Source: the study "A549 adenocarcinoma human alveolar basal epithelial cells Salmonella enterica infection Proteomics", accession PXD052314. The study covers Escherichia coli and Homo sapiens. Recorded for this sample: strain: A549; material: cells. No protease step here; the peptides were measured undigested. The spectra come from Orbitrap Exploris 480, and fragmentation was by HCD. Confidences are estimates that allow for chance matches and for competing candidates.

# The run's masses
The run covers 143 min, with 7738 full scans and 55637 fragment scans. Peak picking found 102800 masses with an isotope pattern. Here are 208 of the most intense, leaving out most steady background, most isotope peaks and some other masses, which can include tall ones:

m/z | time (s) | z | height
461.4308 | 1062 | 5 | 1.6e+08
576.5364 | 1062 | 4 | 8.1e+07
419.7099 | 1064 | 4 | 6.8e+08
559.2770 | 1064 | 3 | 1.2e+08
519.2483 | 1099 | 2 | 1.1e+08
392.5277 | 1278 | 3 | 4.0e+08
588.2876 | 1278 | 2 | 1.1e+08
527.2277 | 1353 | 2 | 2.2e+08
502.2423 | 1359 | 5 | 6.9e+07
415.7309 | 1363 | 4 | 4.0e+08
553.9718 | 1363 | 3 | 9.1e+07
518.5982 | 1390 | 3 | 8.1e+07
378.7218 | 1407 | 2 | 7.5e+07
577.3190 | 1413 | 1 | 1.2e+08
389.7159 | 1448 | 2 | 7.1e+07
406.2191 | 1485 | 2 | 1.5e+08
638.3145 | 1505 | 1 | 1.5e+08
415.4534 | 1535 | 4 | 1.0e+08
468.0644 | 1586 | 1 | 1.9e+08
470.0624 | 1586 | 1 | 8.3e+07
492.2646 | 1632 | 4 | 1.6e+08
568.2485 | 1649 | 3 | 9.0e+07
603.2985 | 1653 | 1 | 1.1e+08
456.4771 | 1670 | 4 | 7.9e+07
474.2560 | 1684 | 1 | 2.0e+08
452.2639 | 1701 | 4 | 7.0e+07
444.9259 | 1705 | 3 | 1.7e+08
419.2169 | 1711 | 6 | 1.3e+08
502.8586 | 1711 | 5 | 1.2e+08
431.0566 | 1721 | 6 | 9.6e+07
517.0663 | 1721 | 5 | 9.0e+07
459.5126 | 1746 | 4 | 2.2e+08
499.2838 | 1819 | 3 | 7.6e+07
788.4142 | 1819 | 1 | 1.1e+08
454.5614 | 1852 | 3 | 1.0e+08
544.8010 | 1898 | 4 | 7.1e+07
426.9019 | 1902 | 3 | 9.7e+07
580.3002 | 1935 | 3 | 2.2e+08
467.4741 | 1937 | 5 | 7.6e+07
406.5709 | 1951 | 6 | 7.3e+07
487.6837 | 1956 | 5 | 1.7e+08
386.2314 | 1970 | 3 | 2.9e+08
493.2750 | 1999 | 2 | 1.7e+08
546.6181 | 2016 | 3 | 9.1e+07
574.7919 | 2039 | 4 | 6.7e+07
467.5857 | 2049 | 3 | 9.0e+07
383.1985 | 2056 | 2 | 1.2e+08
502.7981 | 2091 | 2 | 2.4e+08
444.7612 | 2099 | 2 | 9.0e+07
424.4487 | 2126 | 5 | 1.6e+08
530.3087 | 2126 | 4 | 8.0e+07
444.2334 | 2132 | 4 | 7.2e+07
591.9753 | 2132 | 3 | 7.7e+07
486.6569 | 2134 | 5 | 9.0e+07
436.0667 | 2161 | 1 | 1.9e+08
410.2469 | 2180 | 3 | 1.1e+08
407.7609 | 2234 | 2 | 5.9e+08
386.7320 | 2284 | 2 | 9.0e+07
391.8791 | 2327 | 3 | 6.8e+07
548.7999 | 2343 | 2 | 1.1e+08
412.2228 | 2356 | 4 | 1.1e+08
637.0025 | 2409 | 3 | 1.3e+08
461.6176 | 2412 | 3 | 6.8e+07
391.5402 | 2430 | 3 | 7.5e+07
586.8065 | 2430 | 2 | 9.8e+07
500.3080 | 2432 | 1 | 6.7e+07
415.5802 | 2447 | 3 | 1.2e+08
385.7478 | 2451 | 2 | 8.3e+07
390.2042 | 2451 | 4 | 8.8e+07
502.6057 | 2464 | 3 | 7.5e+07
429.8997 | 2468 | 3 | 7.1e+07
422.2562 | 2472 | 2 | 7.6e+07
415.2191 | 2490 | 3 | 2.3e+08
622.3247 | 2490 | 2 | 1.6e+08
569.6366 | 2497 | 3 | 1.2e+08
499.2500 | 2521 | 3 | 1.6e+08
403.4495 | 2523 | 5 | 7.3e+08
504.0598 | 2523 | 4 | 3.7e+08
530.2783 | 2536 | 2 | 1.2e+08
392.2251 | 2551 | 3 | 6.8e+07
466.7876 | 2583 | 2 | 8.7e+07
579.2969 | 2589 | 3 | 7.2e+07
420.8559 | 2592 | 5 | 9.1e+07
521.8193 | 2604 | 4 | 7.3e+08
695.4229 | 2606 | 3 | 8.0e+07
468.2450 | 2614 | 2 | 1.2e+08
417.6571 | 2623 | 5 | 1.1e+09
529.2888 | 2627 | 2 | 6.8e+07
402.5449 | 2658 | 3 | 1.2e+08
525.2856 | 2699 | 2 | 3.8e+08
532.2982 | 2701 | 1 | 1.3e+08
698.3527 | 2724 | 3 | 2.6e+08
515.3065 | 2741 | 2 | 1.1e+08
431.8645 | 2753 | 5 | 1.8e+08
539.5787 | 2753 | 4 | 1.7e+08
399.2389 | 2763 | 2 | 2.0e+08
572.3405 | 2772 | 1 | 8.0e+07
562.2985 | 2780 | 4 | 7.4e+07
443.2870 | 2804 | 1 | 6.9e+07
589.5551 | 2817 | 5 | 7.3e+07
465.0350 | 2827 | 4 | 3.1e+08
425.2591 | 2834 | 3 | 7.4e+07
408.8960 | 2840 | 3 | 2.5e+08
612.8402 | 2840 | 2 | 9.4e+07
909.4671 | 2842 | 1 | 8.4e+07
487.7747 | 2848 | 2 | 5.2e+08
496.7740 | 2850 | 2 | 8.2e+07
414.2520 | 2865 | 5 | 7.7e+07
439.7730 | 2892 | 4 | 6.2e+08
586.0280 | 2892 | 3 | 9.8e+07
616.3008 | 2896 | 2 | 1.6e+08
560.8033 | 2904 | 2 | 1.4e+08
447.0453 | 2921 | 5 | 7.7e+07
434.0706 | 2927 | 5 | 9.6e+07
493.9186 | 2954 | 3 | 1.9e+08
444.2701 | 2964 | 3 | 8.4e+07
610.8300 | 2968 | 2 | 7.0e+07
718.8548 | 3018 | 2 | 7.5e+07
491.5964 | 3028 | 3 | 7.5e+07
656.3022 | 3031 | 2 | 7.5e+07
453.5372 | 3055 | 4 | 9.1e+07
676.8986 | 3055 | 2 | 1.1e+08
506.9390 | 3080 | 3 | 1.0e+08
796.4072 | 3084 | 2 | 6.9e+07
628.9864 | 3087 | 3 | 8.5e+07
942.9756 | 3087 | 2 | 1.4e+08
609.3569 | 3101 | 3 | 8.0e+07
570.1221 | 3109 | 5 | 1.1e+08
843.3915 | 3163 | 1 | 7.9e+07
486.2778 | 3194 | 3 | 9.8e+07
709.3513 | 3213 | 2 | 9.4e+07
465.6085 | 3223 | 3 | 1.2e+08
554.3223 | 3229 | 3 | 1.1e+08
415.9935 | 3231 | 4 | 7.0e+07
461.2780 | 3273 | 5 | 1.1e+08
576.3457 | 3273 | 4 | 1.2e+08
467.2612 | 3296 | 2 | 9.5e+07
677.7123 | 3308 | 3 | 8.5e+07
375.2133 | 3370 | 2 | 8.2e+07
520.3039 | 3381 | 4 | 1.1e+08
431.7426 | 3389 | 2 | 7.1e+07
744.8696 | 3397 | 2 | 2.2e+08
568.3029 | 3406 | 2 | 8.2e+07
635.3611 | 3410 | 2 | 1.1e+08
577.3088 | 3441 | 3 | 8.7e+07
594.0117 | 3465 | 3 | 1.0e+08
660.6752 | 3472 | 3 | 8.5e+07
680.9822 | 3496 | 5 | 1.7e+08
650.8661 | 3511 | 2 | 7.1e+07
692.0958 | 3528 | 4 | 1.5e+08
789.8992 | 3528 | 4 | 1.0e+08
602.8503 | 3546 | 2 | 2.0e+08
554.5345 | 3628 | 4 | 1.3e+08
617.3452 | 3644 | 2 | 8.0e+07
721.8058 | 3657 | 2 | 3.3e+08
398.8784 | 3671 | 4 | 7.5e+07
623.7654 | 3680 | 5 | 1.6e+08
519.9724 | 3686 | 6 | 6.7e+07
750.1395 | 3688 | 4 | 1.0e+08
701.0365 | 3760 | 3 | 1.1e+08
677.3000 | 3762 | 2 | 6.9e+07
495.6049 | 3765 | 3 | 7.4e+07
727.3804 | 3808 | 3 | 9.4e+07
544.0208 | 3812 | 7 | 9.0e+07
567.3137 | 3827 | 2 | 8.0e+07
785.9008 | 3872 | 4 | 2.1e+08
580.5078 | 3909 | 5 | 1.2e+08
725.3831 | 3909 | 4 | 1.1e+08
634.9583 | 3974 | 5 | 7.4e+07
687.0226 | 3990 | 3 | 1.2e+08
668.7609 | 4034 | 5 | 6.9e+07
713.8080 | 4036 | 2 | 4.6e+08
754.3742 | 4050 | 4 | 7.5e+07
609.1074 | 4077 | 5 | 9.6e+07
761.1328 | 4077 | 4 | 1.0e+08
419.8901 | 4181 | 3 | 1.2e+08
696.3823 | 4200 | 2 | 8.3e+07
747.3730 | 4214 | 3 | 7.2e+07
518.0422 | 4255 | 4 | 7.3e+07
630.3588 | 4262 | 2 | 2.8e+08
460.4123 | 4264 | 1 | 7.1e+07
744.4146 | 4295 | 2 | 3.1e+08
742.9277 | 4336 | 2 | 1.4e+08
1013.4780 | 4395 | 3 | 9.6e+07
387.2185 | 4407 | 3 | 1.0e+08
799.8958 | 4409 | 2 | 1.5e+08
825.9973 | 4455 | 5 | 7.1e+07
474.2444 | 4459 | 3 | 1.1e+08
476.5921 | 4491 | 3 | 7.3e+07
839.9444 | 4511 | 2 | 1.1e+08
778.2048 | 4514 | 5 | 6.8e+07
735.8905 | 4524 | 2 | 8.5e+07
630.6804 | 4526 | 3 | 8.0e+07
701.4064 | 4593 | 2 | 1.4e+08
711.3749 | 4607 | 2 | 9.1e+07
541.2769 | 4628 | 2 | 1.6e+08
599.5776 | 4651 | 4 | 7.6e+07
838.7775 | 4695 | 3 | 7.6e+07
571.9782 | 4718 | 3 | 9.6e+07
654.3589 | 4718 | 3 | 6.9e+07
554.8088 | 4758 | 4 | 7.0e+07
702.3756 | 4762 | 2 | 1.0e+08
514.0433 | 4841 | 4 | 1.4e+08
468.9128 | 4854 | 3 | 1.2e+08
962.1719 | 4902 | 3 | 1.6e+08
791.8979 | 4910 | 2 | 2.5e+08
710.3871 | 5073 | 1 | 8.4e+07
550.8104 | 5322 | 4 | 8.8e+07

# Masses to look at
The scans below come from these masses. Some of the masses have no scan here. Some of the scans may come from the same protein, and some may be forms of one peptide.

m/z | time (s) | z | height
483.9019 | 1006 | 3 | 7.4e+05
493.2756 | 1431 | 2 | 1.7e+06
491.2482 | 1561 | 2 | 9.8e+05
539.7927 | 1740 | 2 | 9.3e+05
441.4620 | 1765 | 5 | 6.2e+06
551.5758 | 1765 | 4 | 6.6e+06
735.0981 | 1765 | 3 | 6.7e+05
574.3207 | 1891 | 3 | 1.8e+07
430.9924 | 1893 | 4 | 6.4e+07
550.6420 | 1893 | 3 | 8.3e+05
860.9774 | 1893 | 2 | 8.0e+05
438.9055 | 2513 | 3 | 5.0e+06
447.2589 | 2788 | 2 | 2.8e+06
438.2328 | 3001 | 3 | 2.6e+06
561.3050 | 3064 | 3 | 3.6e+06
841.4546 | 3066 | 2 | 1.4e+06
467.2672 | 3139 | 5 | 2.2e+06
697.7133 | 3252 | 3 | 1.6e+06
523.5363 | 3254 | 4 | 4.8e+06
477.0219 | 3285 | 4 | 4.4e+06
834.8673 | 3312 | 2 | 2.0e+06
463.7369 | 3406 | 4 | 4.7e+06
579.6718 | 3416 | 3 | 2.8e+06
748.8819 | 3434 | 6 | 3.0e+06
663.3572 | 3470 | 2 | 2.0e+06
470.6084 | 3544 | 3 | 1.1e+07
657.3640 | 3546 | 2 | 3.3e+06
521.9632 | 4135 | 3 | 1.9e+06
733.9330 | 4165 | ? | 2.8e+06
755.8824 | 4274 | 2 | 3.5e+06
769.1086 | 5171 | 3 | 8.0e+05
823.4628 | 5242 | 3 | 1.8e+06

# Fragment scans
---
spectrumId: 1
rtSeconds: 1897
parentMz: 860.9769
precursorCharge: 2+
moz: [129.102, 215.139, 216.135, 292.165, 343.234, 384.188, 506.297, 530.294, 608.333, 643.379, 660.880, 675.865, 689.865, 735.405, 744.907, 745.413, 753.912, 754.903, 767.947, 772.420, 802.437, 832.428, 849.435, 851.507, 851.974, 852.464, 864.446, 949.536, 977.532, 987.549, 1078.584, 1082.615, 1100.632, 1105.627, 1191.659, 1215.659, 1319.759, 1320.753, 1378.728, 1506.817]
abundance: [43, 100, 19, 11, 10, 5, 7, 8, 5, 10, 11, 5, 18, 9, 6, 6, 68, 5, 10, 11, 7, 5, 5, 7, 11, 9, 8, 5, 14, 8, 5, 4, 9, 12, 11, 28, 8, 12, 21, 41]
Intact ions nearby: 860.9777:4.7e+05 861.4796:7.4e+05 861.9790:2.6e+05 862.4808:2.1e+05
Peptide matches:
#1 ADSKKLESKLDYKPV | high
From: 26S proteasome regulatory subunit 10B (PSMC6, P62333)
Identified fragments:
y2 215.139
b13 2+ 753.912
b13 1506.817
b11 1215.659
b12 1378.728
int SK 216.135
b12 2+ 689.865
y11 iso1 1320.753
parent-H2O 2+ 851.974
int YK 292.165
y10 1191.659
b7 772.420
y13 2+ 767.947
b6 643.379
y3 343.234
b10 1100.632
parent-NH3 2+ 852.464
b5 530.294
y11 1319.759
b9 987.549
y4 506.297
b14 2+ 802.437
b13-H2O 2+ iso1 745.413
b13-H2O 2+ 744.907
y9 1078.584
b11 2+ 608.333
y8 949.536
b4-H2O 384.188
b10-H2O 1082.615

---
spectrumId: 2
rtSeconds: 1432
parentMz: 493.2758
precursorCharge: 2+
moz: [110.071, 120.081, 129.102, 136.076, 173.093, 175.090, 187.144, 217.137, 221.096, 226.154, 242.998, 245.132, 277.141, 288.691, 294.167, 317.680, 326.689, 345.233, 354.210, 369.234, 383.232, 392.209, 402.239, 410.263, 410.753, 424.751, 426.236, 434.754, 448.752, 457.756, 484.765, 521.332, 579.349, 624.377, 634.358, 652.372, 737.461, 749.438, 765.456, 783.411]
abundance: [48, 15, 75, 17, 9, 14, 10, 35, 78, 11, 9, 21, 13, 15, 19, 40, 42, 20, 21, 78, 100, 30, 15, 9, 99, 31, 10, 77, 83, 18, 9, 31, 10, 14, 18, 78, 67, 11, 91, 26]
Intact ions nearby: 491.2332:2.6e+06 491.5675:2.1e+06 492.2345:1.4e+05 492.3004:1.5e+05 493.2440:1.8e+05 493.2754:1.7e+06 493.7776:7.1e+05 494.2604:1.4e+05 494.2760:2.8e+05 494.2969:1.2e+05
Peptide matches:
#1 HRVKMIMA | high
From: 26S proteasome regulatory subunit 10B (PSMC6, P62333)
Identified fragments:
b6 2+ 383.232
b6 765.456
b7 2+ 448.752
y2 221.096
b5 652.372
a6 737.461
imm. H 110.071
b5 2+ 326.689
int MI-CO 217.137
b4 521.332
y7 2+ 424.751
int MI 245.132
b2 294.167
b5-H2O 634.358
a5 624.377
b2-NH3 277.141
parent-NH3 2+ 484.765

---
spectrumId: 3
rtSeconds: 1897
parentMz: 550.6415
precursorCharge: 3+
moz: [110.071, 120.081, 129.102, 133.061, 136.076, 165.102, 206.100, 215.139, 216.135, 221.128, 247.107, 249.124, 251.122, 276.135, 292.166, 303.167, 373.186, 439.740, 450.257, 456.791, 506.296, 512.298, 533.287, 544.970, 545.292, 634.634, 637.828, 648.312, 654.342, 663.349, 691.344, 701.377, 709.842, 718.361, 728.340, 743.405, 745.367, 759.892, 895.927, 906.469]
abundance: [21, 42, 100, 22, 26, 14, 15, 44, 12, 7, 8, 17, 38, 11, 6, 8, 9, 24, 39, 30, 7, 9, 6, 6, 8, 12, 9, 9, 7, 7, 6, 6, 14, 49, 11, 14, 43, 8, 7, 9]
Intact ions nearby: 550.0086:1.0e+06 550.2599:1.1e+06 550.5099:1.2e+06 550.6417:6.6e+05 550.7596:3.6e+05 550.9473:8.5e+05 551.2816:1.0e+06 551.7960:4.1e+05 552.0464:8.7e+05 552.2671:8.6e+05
Compared with scan 1, the neutral mass is about 71.04 Da lighter. The peaks in common include scan 1's y2 and y4. Moved by the same mass, divided by the ion's charge: scan 1's b7 to 701.377 (b6 here), b12 2+ to 654.342 (b11 2+ here).
Peptide matches:
#1 DSKKLESKLDYKPV | medium
From: 26S proteasome regulatory subunit 10B (PSMC6, P62333), if the peptide is right
Identified fragments:
y2 215.139
imm. Y 136.076
y13 3+ 512.298
a3 303.167
y4 506.296
b11 2+ 654.342
b4-H2O 2+ 221.128
b6 701.377
parent-NH3 3+ 544.970

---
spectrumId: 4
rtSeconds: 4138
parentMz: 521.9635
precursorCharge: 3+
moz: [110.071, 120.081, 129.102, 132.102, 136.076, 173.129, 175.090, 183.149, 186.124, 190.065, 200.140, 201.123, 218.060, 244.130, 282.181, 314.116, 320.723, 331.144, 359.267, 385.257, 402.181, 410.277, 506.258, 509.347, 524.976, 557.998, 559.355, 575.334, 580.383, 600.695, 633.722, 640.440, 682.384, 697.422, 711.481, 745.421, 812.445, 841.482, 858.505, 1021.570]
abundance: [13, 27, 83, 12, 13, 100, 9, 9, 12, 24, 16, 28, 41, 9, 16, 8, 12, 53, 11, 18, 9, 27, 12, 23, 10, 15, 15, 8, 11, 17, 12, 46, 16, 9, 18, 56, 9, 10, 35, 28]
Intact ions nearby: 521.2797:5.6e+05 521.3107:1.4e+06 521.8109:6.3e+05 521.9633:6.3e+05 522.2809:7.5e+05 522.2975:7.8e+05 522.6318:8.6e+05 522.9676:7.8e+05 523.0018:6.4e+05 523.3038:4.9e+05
Peptide matches:
#1 SIVDKYIGESARLI | high
From: 26S proteasome regulatory subunit 10B (PSMC6, P62333)
Identified fragments:
a2 173.129
y7 745.421
y8 858.505
y9 1021.570
b2 201.123
b3-H2O 282.181
y12 2+ 682.384
y5 559.355
imm. Y 136.076
int VDKY 506.258
y1 132.102
y8-NH3 841.482
y10 2+ 575.334
Further peaks fit a co-eluting peptide: NCLAPLAKVI/2 at m/z 521.31, with b2 218.060, b3 331.144, y3 359.267, b4 402.181, y6 640.440, y7 711.481

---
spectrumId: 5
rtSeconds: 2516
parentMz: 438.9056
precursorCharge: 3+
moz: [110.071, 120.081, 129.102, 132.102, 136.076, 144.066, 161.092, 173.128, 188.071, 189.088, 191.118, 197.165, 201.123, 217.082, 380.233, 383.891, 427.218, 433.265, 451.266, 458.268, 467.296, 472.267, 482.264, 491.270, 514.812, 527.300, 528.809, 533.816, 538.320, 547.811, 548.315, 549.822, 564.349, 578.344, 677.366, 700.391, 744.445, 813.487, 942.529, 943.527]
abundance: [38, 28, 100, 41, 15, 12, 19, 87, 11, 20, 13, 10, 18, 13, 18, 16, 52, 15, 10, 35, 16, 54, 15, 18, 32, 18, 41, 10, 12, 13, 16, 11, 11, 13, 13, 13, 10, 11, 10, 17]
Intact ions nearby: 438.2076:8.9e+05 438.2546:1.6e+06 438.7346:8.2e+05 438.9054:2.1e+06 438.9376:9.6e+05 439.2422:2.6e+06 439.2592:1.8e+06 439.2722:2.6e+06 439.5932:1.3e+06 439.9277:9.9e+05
Peptide matches:
#1 DTLHRVKMIMA | fairly high
From: 26S proteasome regulatory subunit 10B (PSMC6, P62333)
Identified fragments:
imm. H 110.071
a2 189.088
b8 2+ 491.270
b9 2+ iso1 548.315
b8-H2O 2+ 482.264
b2 217.082
b9 2+ 547.811
y9 2+ 549.822

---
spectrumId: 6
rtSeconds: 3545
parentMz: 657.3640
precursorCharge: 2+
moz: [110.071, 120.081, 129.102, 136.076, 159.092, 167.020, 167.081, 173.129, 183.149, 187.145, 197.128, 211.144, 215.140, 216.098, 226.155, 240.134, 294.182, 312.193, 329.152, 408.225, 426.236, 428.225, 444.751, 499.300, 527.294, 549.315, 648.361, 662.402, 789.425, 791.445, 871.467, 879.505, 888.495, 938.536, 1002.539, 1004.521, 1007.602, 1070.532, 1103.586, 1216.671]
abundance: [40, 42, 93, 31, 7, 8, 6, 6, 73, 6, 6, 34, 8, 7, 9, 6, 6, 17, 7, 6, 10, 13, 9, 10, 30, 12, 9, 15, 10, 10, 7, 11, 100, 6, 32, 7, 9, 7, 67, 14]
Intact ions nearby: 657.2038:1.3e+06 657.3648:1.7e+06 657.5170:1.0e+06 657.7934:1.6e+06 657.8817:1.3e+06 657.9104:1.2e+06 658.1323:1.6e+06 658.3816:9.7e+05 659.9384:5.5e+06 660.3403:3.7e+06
Peptide matches:
#1 PLTNPELFQRV | high
From: 26S proteasome regulatory subunit 10B (PSMC6, P62333)
Identified fragments:
y7 888.495
a2 183.149
y9 1103.586
imm. F 120.081
b2 211.144
y8 1002.539
b3 312.193
y5 662.402
y10 1216.671
y4 549.315
b4 426.236
y6 791.445
y7 2+ 444.751
parent-H2O 2+ 648.361
int LT 215.140
y7-NH3 871.467
int TN 216.098
int LT-CO 187.145
int LT-H2O 197.128
b4-H2O 408.225
b3-H2O 294.182

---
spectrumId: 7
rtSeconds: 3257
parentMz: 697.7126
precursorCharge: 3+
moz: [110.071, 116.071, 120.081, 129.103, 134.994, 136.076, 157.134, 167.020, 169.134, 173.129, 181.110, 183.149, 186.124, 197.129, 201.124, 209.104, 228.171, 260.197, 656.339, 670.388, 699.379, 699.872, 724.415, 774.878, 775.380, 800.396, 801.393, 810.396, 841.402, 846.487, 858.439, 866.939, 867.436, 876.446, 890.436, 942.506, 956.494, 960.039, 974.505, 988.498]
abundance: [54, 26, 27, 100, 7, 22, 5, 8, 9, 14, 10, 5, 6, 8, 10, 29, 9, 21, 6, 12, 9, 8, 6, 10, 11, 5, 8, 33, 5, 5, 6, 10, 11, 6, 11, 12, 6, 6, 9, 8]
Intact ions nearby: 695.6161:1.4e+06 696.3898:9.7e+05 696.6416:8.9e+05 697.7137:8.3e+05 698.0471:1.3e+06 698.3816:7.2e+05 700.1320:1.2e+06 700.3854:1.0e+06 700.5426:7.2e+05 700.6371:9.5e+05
Peptide matches:
#1 HAGPITKHGEIDYEAIVKL | fairly high
From: 26S proteasome regulatory subunit 10B (PSMC6, P62333)
Identified fragments:
imm. H 110.071
b15 2+ 810.396
b2 209.104
imm. Y 136.076
y2 260.197
b14 2+ iso1 775.380
b16 2+ iso1 867.436
a2 181.110
b16 2+ 866.939
b14 2+ 774.878
b15-H2O 2+ 801.393

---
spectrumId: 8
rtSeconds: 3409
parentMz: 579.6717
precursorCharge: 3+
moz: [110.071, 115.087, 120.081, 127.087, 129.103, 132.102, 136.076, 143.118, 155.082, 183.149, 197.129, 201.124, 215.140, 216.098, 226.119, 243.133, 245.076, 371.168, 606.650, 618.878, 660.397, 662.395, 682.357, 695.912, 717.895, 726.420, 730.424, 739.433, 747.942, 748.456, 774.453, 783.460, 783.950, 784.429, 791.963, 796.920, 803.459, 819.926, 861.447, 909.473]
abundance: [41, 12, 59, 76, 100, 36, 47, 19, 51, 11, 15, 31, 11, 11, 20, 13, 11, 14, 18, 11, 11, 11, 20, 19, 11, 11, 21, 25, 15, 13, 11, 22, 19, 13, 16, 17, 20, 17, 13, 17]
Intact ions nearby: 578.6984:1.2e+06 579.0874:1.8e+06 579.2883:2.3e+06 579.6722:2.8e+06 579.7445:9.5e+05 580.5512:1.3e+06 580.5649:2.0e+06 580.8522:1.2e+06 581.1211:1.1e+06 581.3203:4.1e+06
Peptide matches:
#1 GPPGTGKTLLARAVASQL | fairly high
From: 26S proteasome regulatory subunit 10B (PSMC6, P62333)
Identified fragments:
a2 127.087
b2 155.082
y1 132.102
b16 2+ 739.433
y16-NH3 2+ 783.460
b16-H2O 2+ 730.424
b17 2+ 803.459
b15 2+ 695.912
y16 2+ 791.963
y2-NH3 243.133
int GTG 216.098
y7-H2O 726.420
b14 2+ 660.397

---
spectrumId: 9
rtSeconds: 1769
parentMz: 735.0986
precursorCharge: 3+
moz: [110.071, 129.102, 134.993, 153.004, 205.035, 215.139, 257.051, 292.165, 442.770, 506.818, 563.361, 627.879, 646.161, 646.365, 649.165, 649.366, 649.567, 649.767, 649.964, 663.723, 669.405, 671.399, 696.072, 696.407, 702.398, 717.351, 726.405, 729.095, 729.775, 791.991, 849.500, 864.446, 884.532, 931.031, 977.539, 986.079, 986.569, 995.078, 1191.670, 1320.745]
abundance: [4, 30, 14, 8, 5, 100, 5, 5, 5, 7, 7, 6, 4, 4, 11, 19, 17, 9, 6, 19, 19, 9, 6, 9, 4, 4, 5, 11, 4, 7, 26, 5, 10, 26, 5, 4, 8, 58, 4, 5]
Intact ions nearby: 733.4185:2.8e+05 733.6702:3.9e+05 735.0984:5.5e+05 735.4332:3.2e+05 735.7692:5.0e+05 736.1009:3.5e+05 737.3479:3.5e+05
Against scan 1, the neutral mass is about 482.33 Da heavier. The peaks in common include scan 1's y2 and y10. Shifted by that mass, divided by the ion's charge: that scan's b11 2+ to 849.500 (b15 2+ here), b12 2+ to 931.031 (b16 2+ here), b13 2+ to 995.078 (b17 2+ here).
Peptide matches:
#1 VRKVADSKKLESKLDYKPV | high
From: 26S proteasome regulatory subunit 10B (PSMC6, P62333)
Identified fragments:
y2 215.139
b17 2+ 995.078
b15 2+ 849.500
b16 2+ 931.031
b6 669.405
parent-H2O 3+ 729.095
b8 884.532
b12 2+ 671.399
b17-NH3 2+ 986.569
b9 2+ 506.818
b10 2+ 563.361
b14 2+ 791.991
b11 2+ 627.879
b8 2+ 442.770
int YK 292.165
b17-H2O 2+ 986.079
y10 1191.670

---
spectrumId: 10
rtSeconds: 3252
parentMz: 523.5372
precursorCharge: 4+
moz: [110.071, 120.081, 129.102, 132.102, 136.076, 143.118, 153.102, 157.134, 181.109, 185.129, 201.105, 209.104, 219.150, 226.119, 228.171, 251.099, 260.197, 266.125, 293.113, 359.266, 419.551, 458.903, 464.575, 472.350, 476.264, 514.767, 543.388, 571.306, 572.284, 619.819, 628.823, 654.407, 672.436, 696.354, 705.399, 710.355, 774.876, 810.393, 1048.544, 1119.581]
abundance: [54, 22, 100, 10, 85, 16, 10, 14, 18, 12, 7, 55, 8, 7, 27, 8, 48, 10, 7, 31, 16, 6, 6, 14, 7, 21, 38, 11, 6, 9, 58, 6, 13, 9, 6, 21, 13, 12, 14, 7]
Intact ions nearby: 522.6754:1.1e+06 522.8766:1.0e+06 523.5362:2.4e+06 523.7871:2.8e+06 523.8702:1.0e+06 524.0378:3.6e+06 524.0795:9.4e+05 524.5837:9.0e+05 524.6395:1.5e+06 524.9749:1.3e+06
Same neutral mass as scan 7, at another charge and at about the same time. Recurring here: scan 7's b2, b14 2+, b15 2+ and y2.
Peptide matches:
#1 HAGPITKHGEIDYEAIVKL | high
From: 26S proteasome regulatory subunit 10B (PSMC6, P62333)
Identified fragments:
imm. Y 136.076
b12 2+ 628.823
b2 209.104
imm. H 110.071
y2 260.197
y5 543.388
y3 359.266
int VK 228.171
b13 2+ 710.355
b10 2+ 514.767
a2 181.109
b12 3+ 419.551
y4 472.350
int AI-CO 157.134
y6 672.436
b14 2+ 774.876
b15 2+ 810.393
int AI 185.129
b11 2+ 571.306
y1 132.102
b3 266.125
b12-H2O 2+ 619.819
int AGP 226.119
int YE 293.113
b5 476.264
b7 705.399

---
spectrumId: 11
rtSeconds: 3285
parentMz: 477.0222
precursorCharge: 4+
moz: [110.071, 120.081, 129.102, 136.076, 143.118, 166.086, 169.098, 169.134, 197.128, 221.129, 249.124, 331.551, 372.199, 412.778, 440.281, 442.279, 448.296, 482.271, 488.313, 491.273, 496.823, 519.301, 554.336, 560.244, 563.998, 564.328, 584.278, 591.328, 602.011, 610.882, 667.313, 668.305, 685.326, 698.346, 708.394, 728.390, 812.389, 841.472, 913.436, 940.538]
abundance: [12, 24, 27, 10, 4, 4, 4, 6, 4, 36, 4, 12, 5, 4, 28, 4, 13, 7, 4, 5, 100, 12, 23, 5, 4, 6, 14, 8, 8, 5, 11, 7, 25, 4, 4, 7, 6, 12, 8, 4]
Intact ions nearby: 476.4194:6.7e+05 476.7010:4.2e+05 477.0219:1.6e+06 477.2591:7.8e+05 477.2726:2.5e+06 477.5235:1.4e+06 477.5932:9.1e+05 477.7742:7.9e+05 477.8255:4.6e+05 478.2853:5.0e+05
Peptide matches:
#1 TNRPDTLDPALLRPGRL | high
From: 26S proteasome regulatory subunit 10B (PSMC6, P62333)
Identified fragments:
y9 2+ 496.823
b6 685.326
y10 2+ 554.336
b5 584.278
y8 2+ 448.296
y9 3+ 331.551
b6-H2O 667.313
y16 3+ 602.011
b8 913.436
b6-NH3 668.305
y15 3+ iso1 564.328
y11 2+ 610.882
b3 372.199
y4 442.279
int PA 169.098
y9-NH3 2+ 488.313
y7 2+ 412.778
y15 3+ 563.998

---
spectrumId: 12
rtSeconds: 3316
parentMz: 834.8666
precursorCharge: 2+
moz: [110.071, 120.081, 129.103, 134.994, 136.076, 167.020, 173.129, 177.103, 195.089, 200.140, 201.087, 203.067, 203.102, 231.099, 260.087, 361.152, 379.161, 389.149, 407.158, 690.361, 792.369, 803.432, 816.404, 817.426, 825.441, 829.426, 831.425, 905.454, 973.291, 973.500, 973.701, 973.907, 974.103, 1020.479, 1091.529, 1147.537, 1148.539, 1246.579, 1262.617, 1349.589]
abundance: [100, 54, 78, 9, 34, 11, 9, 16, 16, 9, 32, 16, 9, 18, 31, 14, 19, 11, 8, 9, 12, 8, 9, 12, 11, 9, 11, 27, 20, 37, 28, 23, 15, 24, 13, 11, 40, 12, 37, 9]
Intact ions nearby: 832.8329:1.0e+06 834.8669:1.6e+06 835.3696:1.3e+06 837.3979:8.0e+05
Peptide matches:
#1 SDGFNGADLRNVCTEA | high
From: 26S proteasome regulatory subunit 10B (PSMC6, P62333)
Identified fragments:
imm. F 120.081
y11 1148.539
y2-H2O 201.087
b3 260.087
y8 905.454
y9 1020.479
a4 379.161
b2 203.067
y10 1091.529
y7 792.369
b12 1246.579
b4-H2O 389.149
b13 1349.589
b4 407.158

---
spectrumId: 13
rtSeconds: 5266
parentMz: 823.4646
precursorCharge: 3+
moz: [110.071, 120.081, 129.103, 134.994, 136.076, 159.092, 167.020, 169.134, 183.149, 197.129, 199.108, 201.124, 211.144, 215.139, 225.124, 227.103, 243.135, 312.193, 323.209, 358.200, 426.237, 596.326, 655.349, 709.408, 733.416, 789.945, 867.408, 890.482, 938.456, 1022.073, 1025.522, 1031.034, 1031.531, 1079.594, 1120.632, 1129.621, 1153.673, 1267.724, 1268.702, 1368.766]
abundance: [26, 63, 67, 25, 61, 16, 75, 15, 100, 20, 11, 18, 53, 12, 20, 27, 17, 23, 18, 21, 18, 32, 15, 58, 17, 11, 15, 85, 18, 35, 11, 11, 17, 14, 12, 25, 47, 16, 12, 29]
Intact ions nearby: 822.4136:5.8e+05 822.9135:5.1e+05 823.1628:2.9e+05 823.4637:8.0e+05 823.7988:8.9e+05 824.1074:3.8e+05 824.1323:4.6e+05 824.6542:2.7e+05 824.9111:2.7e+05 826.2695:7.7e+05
Against scan 6, this peptide measures about 1154.66 Da heavier. Recurring here: that scan's b2, b3 and b4. Moved by the same mass, divided by the ion's charge: that scan's y7 2+ to 1022.073 (y18 2+ here).
Peptide matches:
#1 PLTNPELFQRVGIIPPKGCLLY | low
From: 26S proteasome regulatory subunit 10B (PSMC6, P62333), if the peptide is right
Identified fragments:
a2 183.149
y8 890.482
imm. F 120.081
imm. Y 136.076
b2 211.144
y18 2+ 1022.073
int PPKGCL 596.326
int PE 227.103
y20 2+ 1129.621
b3 312.193
int EL-H2O 225.124
int LT-H2O 197.129
b4 426.237
int PPK 323.209
b13 2+ 733.416
int EL 243.135
int LT 215.139
y20-H2O 2+ 1120.632
b14 2+ 789.945
int PE-CO 199.108

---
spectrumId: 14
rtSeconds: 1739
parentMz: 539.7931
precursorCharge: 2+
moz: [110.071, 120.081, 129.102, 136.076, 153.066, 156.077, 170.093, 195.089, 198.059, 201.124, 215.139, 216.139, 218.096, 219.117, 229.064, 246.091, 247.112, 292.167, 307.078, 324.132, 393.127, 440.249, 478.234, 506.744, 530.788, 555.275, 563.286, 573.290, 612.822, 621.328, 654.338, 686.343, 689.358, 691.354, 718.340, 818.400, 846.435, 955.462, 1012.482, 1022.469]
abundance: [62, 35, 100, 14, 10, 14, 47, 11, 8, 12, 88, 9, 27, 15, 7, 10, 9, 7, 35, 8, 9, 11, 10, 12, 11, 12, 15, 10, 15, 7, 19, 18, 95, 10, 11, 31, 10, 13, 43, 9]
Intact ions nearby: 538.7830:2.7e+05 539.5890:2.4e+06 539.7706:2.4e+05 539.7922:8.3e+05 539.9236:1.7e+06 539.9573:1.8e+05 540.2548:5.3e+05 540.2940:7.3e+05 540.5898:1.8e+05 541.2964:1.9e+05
Peptide matches:
#1 ESKLDYKPV | fairly high
From: 26S proteasome regulatory subunit 10B (PSMC6, P62333)
Identified fragments:
y2 215.139
imm. Y 136.076
b5-H2O 555.275
parent-H2O 2+ 530.788
b6-H2O 718.340
b4-H2O 440.249
b5 573.290
b7-H2O 846.435
y5 621.328
Further peaks fit a co-eluting peptide: NMM[Oxidation]VLGHEPRQTTS/3 at m/z 539.59, with b2 246.091, b3 393.127, y6 689.358, y7 818.400, y8 955.462, y9 1012.482

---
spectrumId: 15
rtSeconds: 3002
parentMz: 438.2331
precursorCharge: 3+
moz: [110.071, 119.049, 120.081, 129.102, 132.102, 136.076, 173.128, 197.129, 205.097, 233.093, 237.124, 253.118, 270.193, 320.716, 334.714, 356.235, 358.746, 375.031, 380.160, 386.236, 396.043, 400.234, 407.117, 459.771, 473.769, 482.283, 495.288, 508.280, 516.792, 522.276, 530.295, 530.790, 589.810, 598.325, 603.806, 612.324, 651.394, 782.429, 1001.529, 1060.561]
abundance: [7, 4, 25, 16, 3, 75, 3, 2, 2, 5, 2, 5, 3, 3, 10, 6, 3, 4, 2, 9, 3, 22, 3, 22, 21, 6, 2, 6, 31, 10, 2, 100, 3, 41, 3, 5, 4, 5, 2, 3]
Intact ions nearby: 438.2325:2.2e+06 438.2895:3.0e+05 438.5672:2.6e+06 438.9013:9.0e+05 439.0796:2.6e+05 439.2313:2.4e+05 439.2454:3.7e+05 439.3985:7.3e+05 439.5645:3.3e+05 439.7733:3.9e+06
Peptide matches:
#1 RLIREMFNYA | high
From: 26S proteasome regulatory subunit 10B (PSMC6, P62333)
Identified fragments:
b8 2+ 530.790
imm. Y 136.076
imm. F 120.081
b6 2+ 400.234
b7 2+ 473.769
b8-NH3 2+ 522.276
b5 2+ 334.714
y2 253.118
b6-NH3 782.429
b9 2+ 612.324
b5-NH3 651.394
b9-NH3 2+ 603.806
b2 270.193

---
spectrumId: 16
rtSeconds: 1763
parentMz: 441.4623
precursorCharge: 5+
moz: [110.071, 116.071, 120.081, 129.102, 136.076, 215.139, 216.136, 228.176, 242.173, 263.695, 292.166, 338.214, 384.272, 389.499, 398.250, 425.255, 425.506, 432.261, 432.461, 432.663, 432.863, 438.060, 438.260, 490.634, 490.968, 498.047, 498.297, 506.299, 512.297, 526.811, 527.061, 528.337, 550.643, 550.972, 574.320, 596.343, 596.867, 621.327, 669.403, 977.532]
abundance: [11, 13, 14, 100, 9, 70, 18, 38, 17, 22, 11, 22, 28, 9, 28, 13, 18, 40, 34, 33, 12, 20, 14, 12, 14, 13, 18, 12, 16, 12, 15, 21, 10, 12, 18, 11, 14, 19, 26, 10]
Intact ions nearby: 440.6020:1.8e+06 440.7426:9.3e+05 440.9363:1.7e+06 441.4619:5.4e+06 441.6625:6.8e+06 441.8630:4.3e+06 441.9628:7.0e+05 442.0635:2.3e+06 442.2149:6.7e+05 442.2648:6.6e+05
Peptide matches:
#1 VRKVADSKKLESKLDYKPV | high
From: 26S proteasome regulatory subunit 10B (PSMC6, P62333)
Identified fragments:
y2 215.139
b3 384.272
b6 669.403
b9 3+ 338.214
parent-NH3 5+ 438.060
y5 621.327
b9-NH3 2+ 498.297
y15 3+ 574.320
b4 2+ 242.173
y13 3+ 512.297
parent-NH3 5+ iso1 438.260
b13 3+ iso1 490.968
b2-NH3 2+ 120.081
y4 506.299
y14 3+ iso1 550.972
b13 3+ 490.634
y10 2+ 596.343
y14 3+ 550.643
imm. Y 136.076

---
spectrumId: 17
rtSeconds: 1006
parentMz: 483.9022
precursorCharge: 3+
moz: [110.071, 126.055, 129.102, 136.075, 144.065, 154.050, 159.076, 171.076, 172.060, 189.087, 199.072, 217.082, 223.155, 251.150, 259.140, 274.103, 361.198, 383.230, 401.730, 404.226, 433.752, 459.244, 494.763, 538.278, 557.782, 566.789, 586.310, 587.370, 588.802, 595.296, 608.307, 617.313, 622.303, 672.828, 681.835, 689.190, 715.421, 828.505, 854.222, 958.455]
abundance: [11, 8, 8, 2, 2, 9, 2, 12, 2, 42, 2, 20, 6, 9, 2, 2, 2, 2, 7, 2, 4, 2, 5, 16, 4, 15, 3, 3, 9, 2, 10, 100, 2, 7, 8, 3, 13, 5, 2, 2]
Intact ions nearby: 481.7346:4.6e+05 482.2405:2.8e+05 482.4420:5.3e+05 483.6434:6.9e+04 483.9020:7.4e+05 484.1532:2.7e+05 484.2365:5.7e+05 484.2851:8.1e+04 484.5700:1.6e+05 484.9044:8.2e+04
Peptide matches:
#1 SEGTSADREIQRT | high
From: 26S proteasome regulatory subunit 10B (PSMC6, P62333)
Identified fragments:
y11 2+ 617.313
a2 189.087
b2 217.082
y9 2+ 538.278
y11-H2O 2+ 608.307
y10 2+ 588.802
y12 2+ 681.835
y12-H2O 2+ 672.828
y6 2+ 401.730
y8 2+ 494.763
y7 2+ 459.244
b3 274.103
y3 404.226
int GT 159.076
b2-H2O 199.072
y2-NH3 259.140

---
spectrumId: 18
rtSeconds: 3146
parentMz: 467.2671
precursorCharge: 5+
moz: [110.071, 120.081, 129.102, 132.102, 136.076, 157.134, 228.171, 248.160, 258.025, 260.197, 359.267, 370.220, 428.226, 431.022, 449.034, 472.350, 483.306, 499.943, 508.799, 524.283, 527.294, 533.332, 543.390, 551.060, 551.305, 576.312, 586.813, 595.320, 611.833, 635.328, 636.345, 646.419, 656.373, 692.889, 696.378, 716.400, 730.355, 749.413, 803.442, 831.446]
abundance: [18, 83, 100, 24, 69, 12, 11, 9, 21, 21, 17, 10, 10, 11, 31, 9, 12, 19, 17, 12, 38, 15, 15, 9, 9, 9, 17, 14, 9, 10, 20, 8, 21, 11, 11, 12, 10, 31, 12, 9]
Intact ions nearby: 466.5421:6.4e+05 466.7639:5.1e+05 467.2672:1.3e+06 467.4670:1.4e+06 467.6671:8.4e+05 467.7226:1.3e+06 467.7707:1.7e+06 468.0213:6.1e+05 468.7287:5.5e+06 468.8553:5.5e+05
Compared with scan 10, this peptide measures about 241.18 Da heavier. The peaks in common include scan 10's y1, y2, y3, y4 and y5. Moved by the same mass, divided by the ion's charge: scan 10's b12 2+ to 749.413 (b14 2+ here), b12 3+ to 499.943 (b14 3+ here).
Peptide matches:
#1 KIHAGPITKHGEIDYEAIVKL | fairly high
From: 26S proteasome regulatory subunit 10B (PSMC6, P62333)
Identified fragments:
imm. Y 136.076
b14 2+ 749.413
y1 132.102
y2 260.197
b14 3+ 499.943
imm. H 110.071
y3 359.267
y5 543.390
y4 472.350

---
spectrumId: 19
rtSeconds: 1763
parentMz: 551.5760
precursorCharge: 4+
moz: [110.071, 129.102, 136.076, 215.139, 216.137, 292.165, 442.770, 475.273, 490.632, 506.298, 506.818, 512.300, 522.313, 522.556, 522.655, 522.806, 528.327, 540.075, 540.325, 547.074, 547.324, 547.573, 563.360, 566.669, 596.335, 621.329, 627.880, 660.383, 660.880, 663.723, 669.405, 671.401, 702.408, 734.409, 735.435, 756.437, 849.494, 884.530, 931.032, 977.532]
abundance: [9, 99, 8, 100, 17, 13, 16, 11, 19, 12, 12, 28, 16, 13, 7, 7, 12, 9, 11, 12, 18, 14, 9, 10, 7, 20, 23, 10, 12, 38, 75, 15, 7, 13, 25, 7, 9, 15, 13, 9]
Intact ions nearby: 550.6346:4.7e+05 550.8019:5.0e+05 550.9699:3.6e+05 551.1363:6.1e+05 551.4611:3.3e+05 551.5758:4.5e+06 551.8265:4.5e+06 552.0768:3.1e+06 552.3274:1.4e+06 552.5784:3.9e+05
Same neutral mass as scan 16, in a different charge state and at about the same time. Shared peaks include scan 16's b6, b13 3+, y2, y4, y5, y10 2+ and y13 3+.
Peptide matches:
#1 VRKVADSKKLESKLDYKPV | high
From: 26S proteasome regulatory subunit 10B (PSMC6, P62333)
Identified fragments:
y2 215.139
b6 669.405
b17 3+ 663.723
y13 3+ 512.300
b11 2+ 627.880
y5 621.329
b13 3+ 490.632
parent-NH3 4+ 547.324
b8 2+ 442.770
b12 2+ 671.401
b8 884.530
parent-NH3 4+ iso1 547.573
y6 734.409
int YK 292.165
b16 2+ 931.032
b14 3+ 528.327
y11 2+ iso1 660.880
y4 506.298
parent-H2O 4+ 547.074
b9 2+ 506.818
y8 2+ 475.273
b15 3+ 566.669
y11 2+ 660.383
b15 2+ 849.494
b10 2+ 563.360
imm. Y 136.076
b7 756.437
y10 2+ 596.335

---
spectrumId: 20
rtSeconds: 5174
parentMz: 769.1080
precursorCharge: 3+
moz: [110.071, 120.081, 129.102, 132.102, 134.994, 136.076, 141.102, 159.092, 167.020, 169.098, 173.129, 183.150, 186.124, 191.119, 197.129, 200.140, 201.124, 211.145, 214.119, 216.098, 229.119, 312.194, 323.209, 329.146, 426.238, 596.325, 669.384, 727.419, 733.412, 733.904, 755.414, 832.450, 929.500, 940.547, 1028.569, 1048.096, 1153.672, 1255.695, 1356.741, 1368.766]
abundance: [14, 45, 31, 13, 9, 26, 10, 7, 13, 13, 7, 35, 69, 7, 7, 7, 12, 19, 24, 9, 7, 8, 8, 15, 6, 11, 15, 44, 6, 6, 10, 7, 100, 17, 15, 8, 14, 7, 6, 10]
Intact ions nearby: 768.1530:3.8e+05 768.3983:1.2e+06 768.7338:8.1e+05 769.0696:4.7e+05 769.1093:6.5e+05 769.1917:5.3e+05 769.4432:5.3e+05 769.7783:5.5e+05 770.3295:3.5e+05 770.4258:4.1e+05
Compared with scan 6, this peptide measures about 991.59 Da heavier. The peaks in common include scan 6's b2, b3 and b4. Moved by the same mass, divided by the ion's charge: that scan's y7 2+ to 940.547 (y17 2+ here).
Peptide matches:
#1 PLTNPELFQRVGIIPPKGCLL | fairly high
From: 26S proteasome regulatory subunit 10B (PSMC6, P62333)
Identified fragments:
imm. F 120.081
y7 727.419
a2 183.150
b2 211.145
y17 2+ 940.547
y1 132.102
int PPKGCL 596.325
int PPK 323.209
y19 2+ 1048.096
b3 312.194
b13 2+ 733.412
b4 426.238

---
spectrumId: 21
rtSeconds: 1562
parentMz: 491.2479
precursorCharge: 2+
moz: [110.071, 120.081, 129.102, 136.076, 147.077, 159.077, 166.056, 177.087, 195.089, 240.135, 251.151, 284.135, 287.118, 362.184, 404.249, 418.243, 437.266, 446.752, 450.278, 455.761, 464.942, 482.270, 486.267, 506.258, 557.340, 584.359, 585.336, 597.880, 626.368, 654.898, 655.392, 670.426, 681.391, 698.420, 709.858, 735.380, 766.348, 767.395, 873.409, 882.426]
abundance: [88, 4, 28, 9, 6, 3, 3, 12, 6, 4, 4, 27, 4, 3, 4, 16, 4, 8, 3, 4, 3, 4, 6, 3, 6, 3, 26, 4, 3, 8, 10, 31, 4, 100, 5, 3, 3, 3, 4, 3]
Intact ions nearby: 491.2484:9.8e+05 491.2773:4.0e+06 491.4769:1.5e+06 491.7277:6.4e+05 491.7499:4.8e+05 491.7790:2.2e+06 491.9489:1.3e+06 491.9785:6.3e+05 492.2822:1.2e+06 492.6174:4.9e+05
Peptide matches:
#1 VDKYIGESA | fairly high
From: 26S proteasome regulatory subunit 10B (PSMC6, P62333)
Identified fragments:
y2 177.087
imm. Y 136.076
b4 506.258
y8 882.426
y7 767.395
y2-H2O 159.077
Further peaks fit a co-eluting peptide: RESIVLHGA/2 at m/z 491.28, with y2 147.077, y3 284.135, b4 486.267, b5 585.336, b6 698.420

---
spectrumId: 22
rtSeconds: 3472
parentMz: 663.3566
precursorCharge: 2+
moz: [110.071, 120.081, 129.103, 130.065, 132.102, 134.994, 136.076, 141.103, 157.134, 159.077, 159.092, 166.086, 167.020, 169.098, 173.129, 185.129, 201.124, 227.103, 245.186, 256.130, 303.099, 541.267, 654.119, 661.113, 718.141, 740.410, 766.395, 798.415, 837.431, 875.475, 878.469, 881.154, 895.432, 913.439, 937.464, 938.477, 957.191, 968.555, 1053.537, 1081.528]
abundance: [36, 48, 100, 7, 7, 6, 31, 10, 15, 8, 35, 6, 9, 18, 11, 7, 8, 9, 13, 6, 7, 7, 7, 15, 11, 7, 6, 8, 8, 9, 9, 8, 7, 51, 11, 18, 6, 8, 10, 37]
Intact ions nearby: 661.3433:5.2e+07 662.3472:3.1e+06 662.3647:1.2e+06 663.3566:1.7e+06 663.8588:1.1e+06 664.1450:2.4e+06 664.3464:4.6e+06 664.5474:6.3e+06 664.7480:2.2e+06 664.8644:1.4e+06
Peptide matches:
#1 TNRPDTLDPALL | fairly high
From: 26S proteasome regulatory subunit 10B (PSMC6, P62333)
Identified fragments:
b8 913.439
b10 1081.528
y2 245.186
a10 1053.537
b7 798.415
b8-H2O 895.432
b10 2+ 541.267
y1 132.102

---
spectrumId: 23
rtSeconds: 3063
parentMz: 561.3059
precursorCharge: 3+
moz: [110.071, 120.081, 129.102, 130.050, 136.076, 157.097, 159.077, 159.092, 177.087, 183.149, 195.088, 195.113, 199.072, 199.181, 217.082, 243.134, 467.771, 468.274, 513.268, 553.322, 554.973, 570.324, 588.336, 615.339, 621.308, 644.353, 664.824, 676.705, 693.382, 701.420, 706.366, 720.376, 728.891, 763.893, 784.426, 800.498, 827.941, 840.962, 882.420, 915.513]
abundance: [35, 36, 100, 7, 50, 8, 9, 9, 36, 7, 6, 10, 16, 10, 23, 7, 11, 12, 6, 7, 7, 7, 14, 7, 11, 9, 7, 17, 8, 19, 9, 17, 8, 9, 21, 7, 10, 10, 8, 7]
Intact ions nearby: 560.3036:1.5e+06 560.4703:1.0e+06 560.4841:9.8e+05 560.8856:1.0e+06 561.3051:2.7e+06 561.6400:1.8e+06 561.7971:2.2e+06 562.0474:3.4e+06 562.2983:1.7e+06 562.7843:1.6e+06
Peptide matches:
#1 KVVSSSIVDKYIGESA | fairly high
From: 26S proteasome regulatory subunit 10B (PSMC6, P62333)
Identified fragments:
imm. Y 136.076
y2 177.087
b7 701.420
b6 588.336
y2-H2O 159.077
y8 882.420
b9 915.513
b6-H2O 570.324

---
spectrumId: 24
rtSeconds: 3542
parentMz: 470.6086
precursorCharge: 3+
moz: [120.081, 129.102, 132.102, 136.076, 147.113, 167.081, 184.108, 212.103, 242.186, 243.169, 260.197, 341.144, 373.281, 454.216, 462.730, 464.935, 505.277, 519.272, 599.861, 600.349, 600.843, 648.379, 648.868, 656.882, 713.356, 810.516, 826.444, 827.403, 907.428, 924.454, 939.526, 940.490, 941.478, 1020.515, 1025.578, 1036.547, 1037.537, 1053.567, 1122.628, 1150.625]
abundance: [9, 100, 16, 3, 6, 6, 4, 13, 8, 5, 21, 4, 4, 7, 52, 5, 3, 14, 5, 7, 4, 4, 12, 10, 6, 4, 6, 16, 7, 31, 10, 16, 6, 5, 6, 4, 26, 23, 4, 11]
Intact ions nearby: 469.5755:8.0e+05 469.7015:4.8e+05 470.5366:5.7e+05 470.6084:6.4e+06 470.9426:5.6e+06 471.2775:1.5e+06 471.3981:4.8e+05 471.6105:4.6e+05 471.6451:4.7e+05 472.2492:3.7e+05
Peptide matches:
#1 PNEQARLDILKI | high
From: 26S proteasome regulatory subunit 10B (PSMC6, P62333)
Identified fragments:
b8 2+ 462.730
b8 924.454
b9 1037.537
y2 260.197
y1 132.102
b9 2+ 519.272
b2 212.103
b10 1150.625
y11 2+ 656.882
y2-H2O 242.186
b8-NH3 2+ 454.216
b8-NH3 907.428
parent-NH3 3+ 464.935
y2-NH3 243.169
y10 2+ 599.861
b9-NH3 1020.515
a10 1122.628
a2 184.108
b3 341.144
y3 373.281

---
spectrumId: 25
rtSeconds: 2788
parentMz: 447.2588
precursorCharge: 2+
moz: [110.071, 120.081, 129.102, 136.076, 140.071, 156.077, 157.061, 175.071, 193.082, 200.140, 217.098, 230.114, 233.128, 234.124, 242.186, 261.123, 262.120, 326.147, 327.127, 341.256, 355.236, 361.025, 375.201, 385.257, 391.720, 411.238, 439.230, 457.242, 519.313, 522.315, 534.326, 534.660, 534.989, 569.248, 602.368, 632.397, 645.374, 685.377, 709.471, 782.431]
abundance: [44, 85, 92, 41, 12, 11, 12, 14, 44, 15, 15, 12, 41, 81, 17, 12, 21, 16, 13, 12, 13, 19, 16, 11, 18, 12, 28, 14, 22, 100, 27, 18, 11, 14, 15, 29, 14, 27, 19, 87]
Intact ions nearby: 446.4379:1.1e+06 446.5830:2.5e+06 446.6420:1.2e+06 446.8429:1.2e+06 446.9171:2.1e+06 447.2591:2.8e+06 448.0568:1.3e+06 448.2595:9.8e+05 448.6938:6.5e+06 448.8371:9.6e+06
Peptide matches:
#1 NFLKVVSS | high
From: 26S proteasome regulatory subunit 10B (PSMC6, P62333)
Identified fragments:
imm. F 120.081
a2 234.124
y2 193.082
y6 632.397
y5 519.313
b2 262.120
b3 375.201
b5 602.368
y2-H2O 175.071
int LKV 341.256
Further peaks fit a co-eluting peptide: QTNLVPYPRIH/3 at m/z 446.58, with y1 156.077, b2 230.114, b4 457.242, y4 522.315, y5 685.377, y6 782.431

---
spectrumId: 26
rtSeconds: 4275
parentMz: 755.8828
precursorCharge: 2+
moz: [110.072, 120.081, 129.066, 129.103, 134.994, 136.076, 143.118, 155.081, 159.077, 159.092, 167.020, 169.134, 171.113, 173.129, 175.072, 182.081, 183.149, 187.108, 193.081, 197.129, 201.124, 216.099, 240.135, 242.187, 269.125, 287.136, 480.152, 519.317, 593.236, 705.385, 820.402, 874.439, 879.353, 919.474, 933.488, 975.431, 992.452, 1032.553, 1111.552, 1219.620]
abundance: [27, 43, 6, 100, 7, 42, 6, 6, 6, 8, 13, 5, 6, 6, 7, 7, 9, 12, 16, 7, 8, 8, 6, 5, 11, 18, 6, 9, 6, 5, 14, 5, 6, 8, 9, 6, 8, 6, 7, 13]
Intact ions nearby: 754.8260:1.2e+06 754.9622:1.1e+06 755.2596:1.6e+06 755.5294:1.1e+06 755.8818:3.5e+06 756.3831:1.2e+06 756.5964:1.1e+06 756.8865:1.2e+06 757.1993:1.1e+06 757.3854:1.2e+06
Relative to scan 25, this peptide measures about 617.25 Da heavier. Shared peaks include scan 25's y2 and y5. Moved by the same mass: scan 25's b2 to 879.353 (b8 here), b3 to 992.452 (b9 here), b5 to 1219.620 (b11 here).
Peptide matches:
#1 ASQLDCNFLKVVSS | high
From: 26S proteasome regulatory subunit 10B (PSMC6, P62333)
Identified fragments:
imm. F 120.081
b3 287.136
y2 193.081
b11 1219.620
b3-H2O 269.125
y5 519.317
b9 992.452
y2-H2O 175.072
y10 1111.552
b8 879.353
b2 159.077
b9-NH3 975.431
int DCNF 480.152

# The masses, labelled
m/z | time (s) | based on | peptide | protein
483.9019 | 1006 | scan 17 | SEGTSADREIQRT | PSMC6
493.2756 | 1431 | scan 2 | HRVKMIMA | PSMC6
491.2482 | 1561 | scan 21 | VDKYIGESA | PSMC6
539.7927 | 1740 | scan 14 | ESKLDYKPV | PSMC6
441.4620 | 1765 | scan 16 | VRKVADSKKLESKLDYKPV | PSMC6
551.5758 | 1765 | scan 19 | VRKVADSKKLESKLDYKPV | PSMC6
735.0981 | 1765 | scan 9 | VRKVADSKKLESKLDYKPV | PSMC6
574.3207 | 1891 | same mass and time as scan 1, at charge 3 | ADSKKLESKLDYKPV | PSMC6
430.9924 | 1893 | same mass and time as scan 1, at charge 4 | ADSKKLESKLDYKPV | PSMC6
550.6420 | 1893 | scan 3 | DSKKLESKLDYKPV (uncertain) | PSMC6, if the peptide is right
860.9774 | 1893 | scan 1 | ADSKKLESKLDYKPV | PSMC6
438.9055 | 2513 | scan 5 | DTLHRVKMIMA | PSMC6
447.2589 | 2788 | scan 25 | NFLKVVSS | PSMC6
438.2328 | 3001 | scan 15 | RLIREMFNYA | PSMC6
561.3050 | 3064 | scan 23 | KVVSSSIVDKYIGESA | PSMC6
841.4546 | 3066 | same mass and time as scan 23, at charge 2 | KVVSSSIVDKYIGESA | PSMC6
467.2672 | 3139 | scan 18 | KIHAGPITKHGEIDYEAIVKL | PSMC6
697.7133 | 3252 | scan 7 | HAGPITKHGEIDYEAIVKL | PSMC6
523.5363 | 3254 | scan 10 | HAGPITKHGEIDYEAIVKL | PSMC6
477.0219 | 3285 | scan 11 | TNRPDTLDPALLRPGRL | PSMC6
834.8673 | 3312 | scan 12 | SDGFNGADLRNVCTEA | PSMC6
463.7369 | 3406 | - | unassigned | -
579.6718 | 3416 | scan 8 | GPPGTGKTLLARAVASQL | PSMC6
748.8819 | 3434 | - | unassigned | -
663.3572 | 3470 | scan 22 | TNRPDTLDPALL | PSMC6
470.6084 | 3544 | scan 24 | PNEQARLDILKI | PSMC6
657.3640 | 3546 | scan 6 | PLTNPELFQRV | PSMC6
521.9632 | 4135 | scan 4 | SIVDKYIGESARLI | PSMC6
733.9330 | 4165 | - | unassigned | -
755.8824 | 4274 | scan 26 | ASQLDCNFLKVVSS | PSMC6
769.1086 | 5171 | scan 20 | PLTNPELFQRVGIIPPKGCLL | PSMC6
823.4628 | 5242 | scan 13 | PLTNPELFQRVGIIPPKGCLLY (uncertain) | PSMC6, if the peptide is right

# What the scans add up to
- Scans 1, 2, 4, 5, 6, 7, 8, 9, 10, 11, 12, 14, 15, 16, 17, 18, 19, 20, 21, 22, 23, 24, 25 and 26: 21 peptides of 26S proteasome regulatory subunit 10B (PSMC6, P62333). These scans cover residues 152-172, 174-222, 244-256, 268-295, 304-350 and 371-389 of its 389 residues. Scans 3 and 13 may belong here too.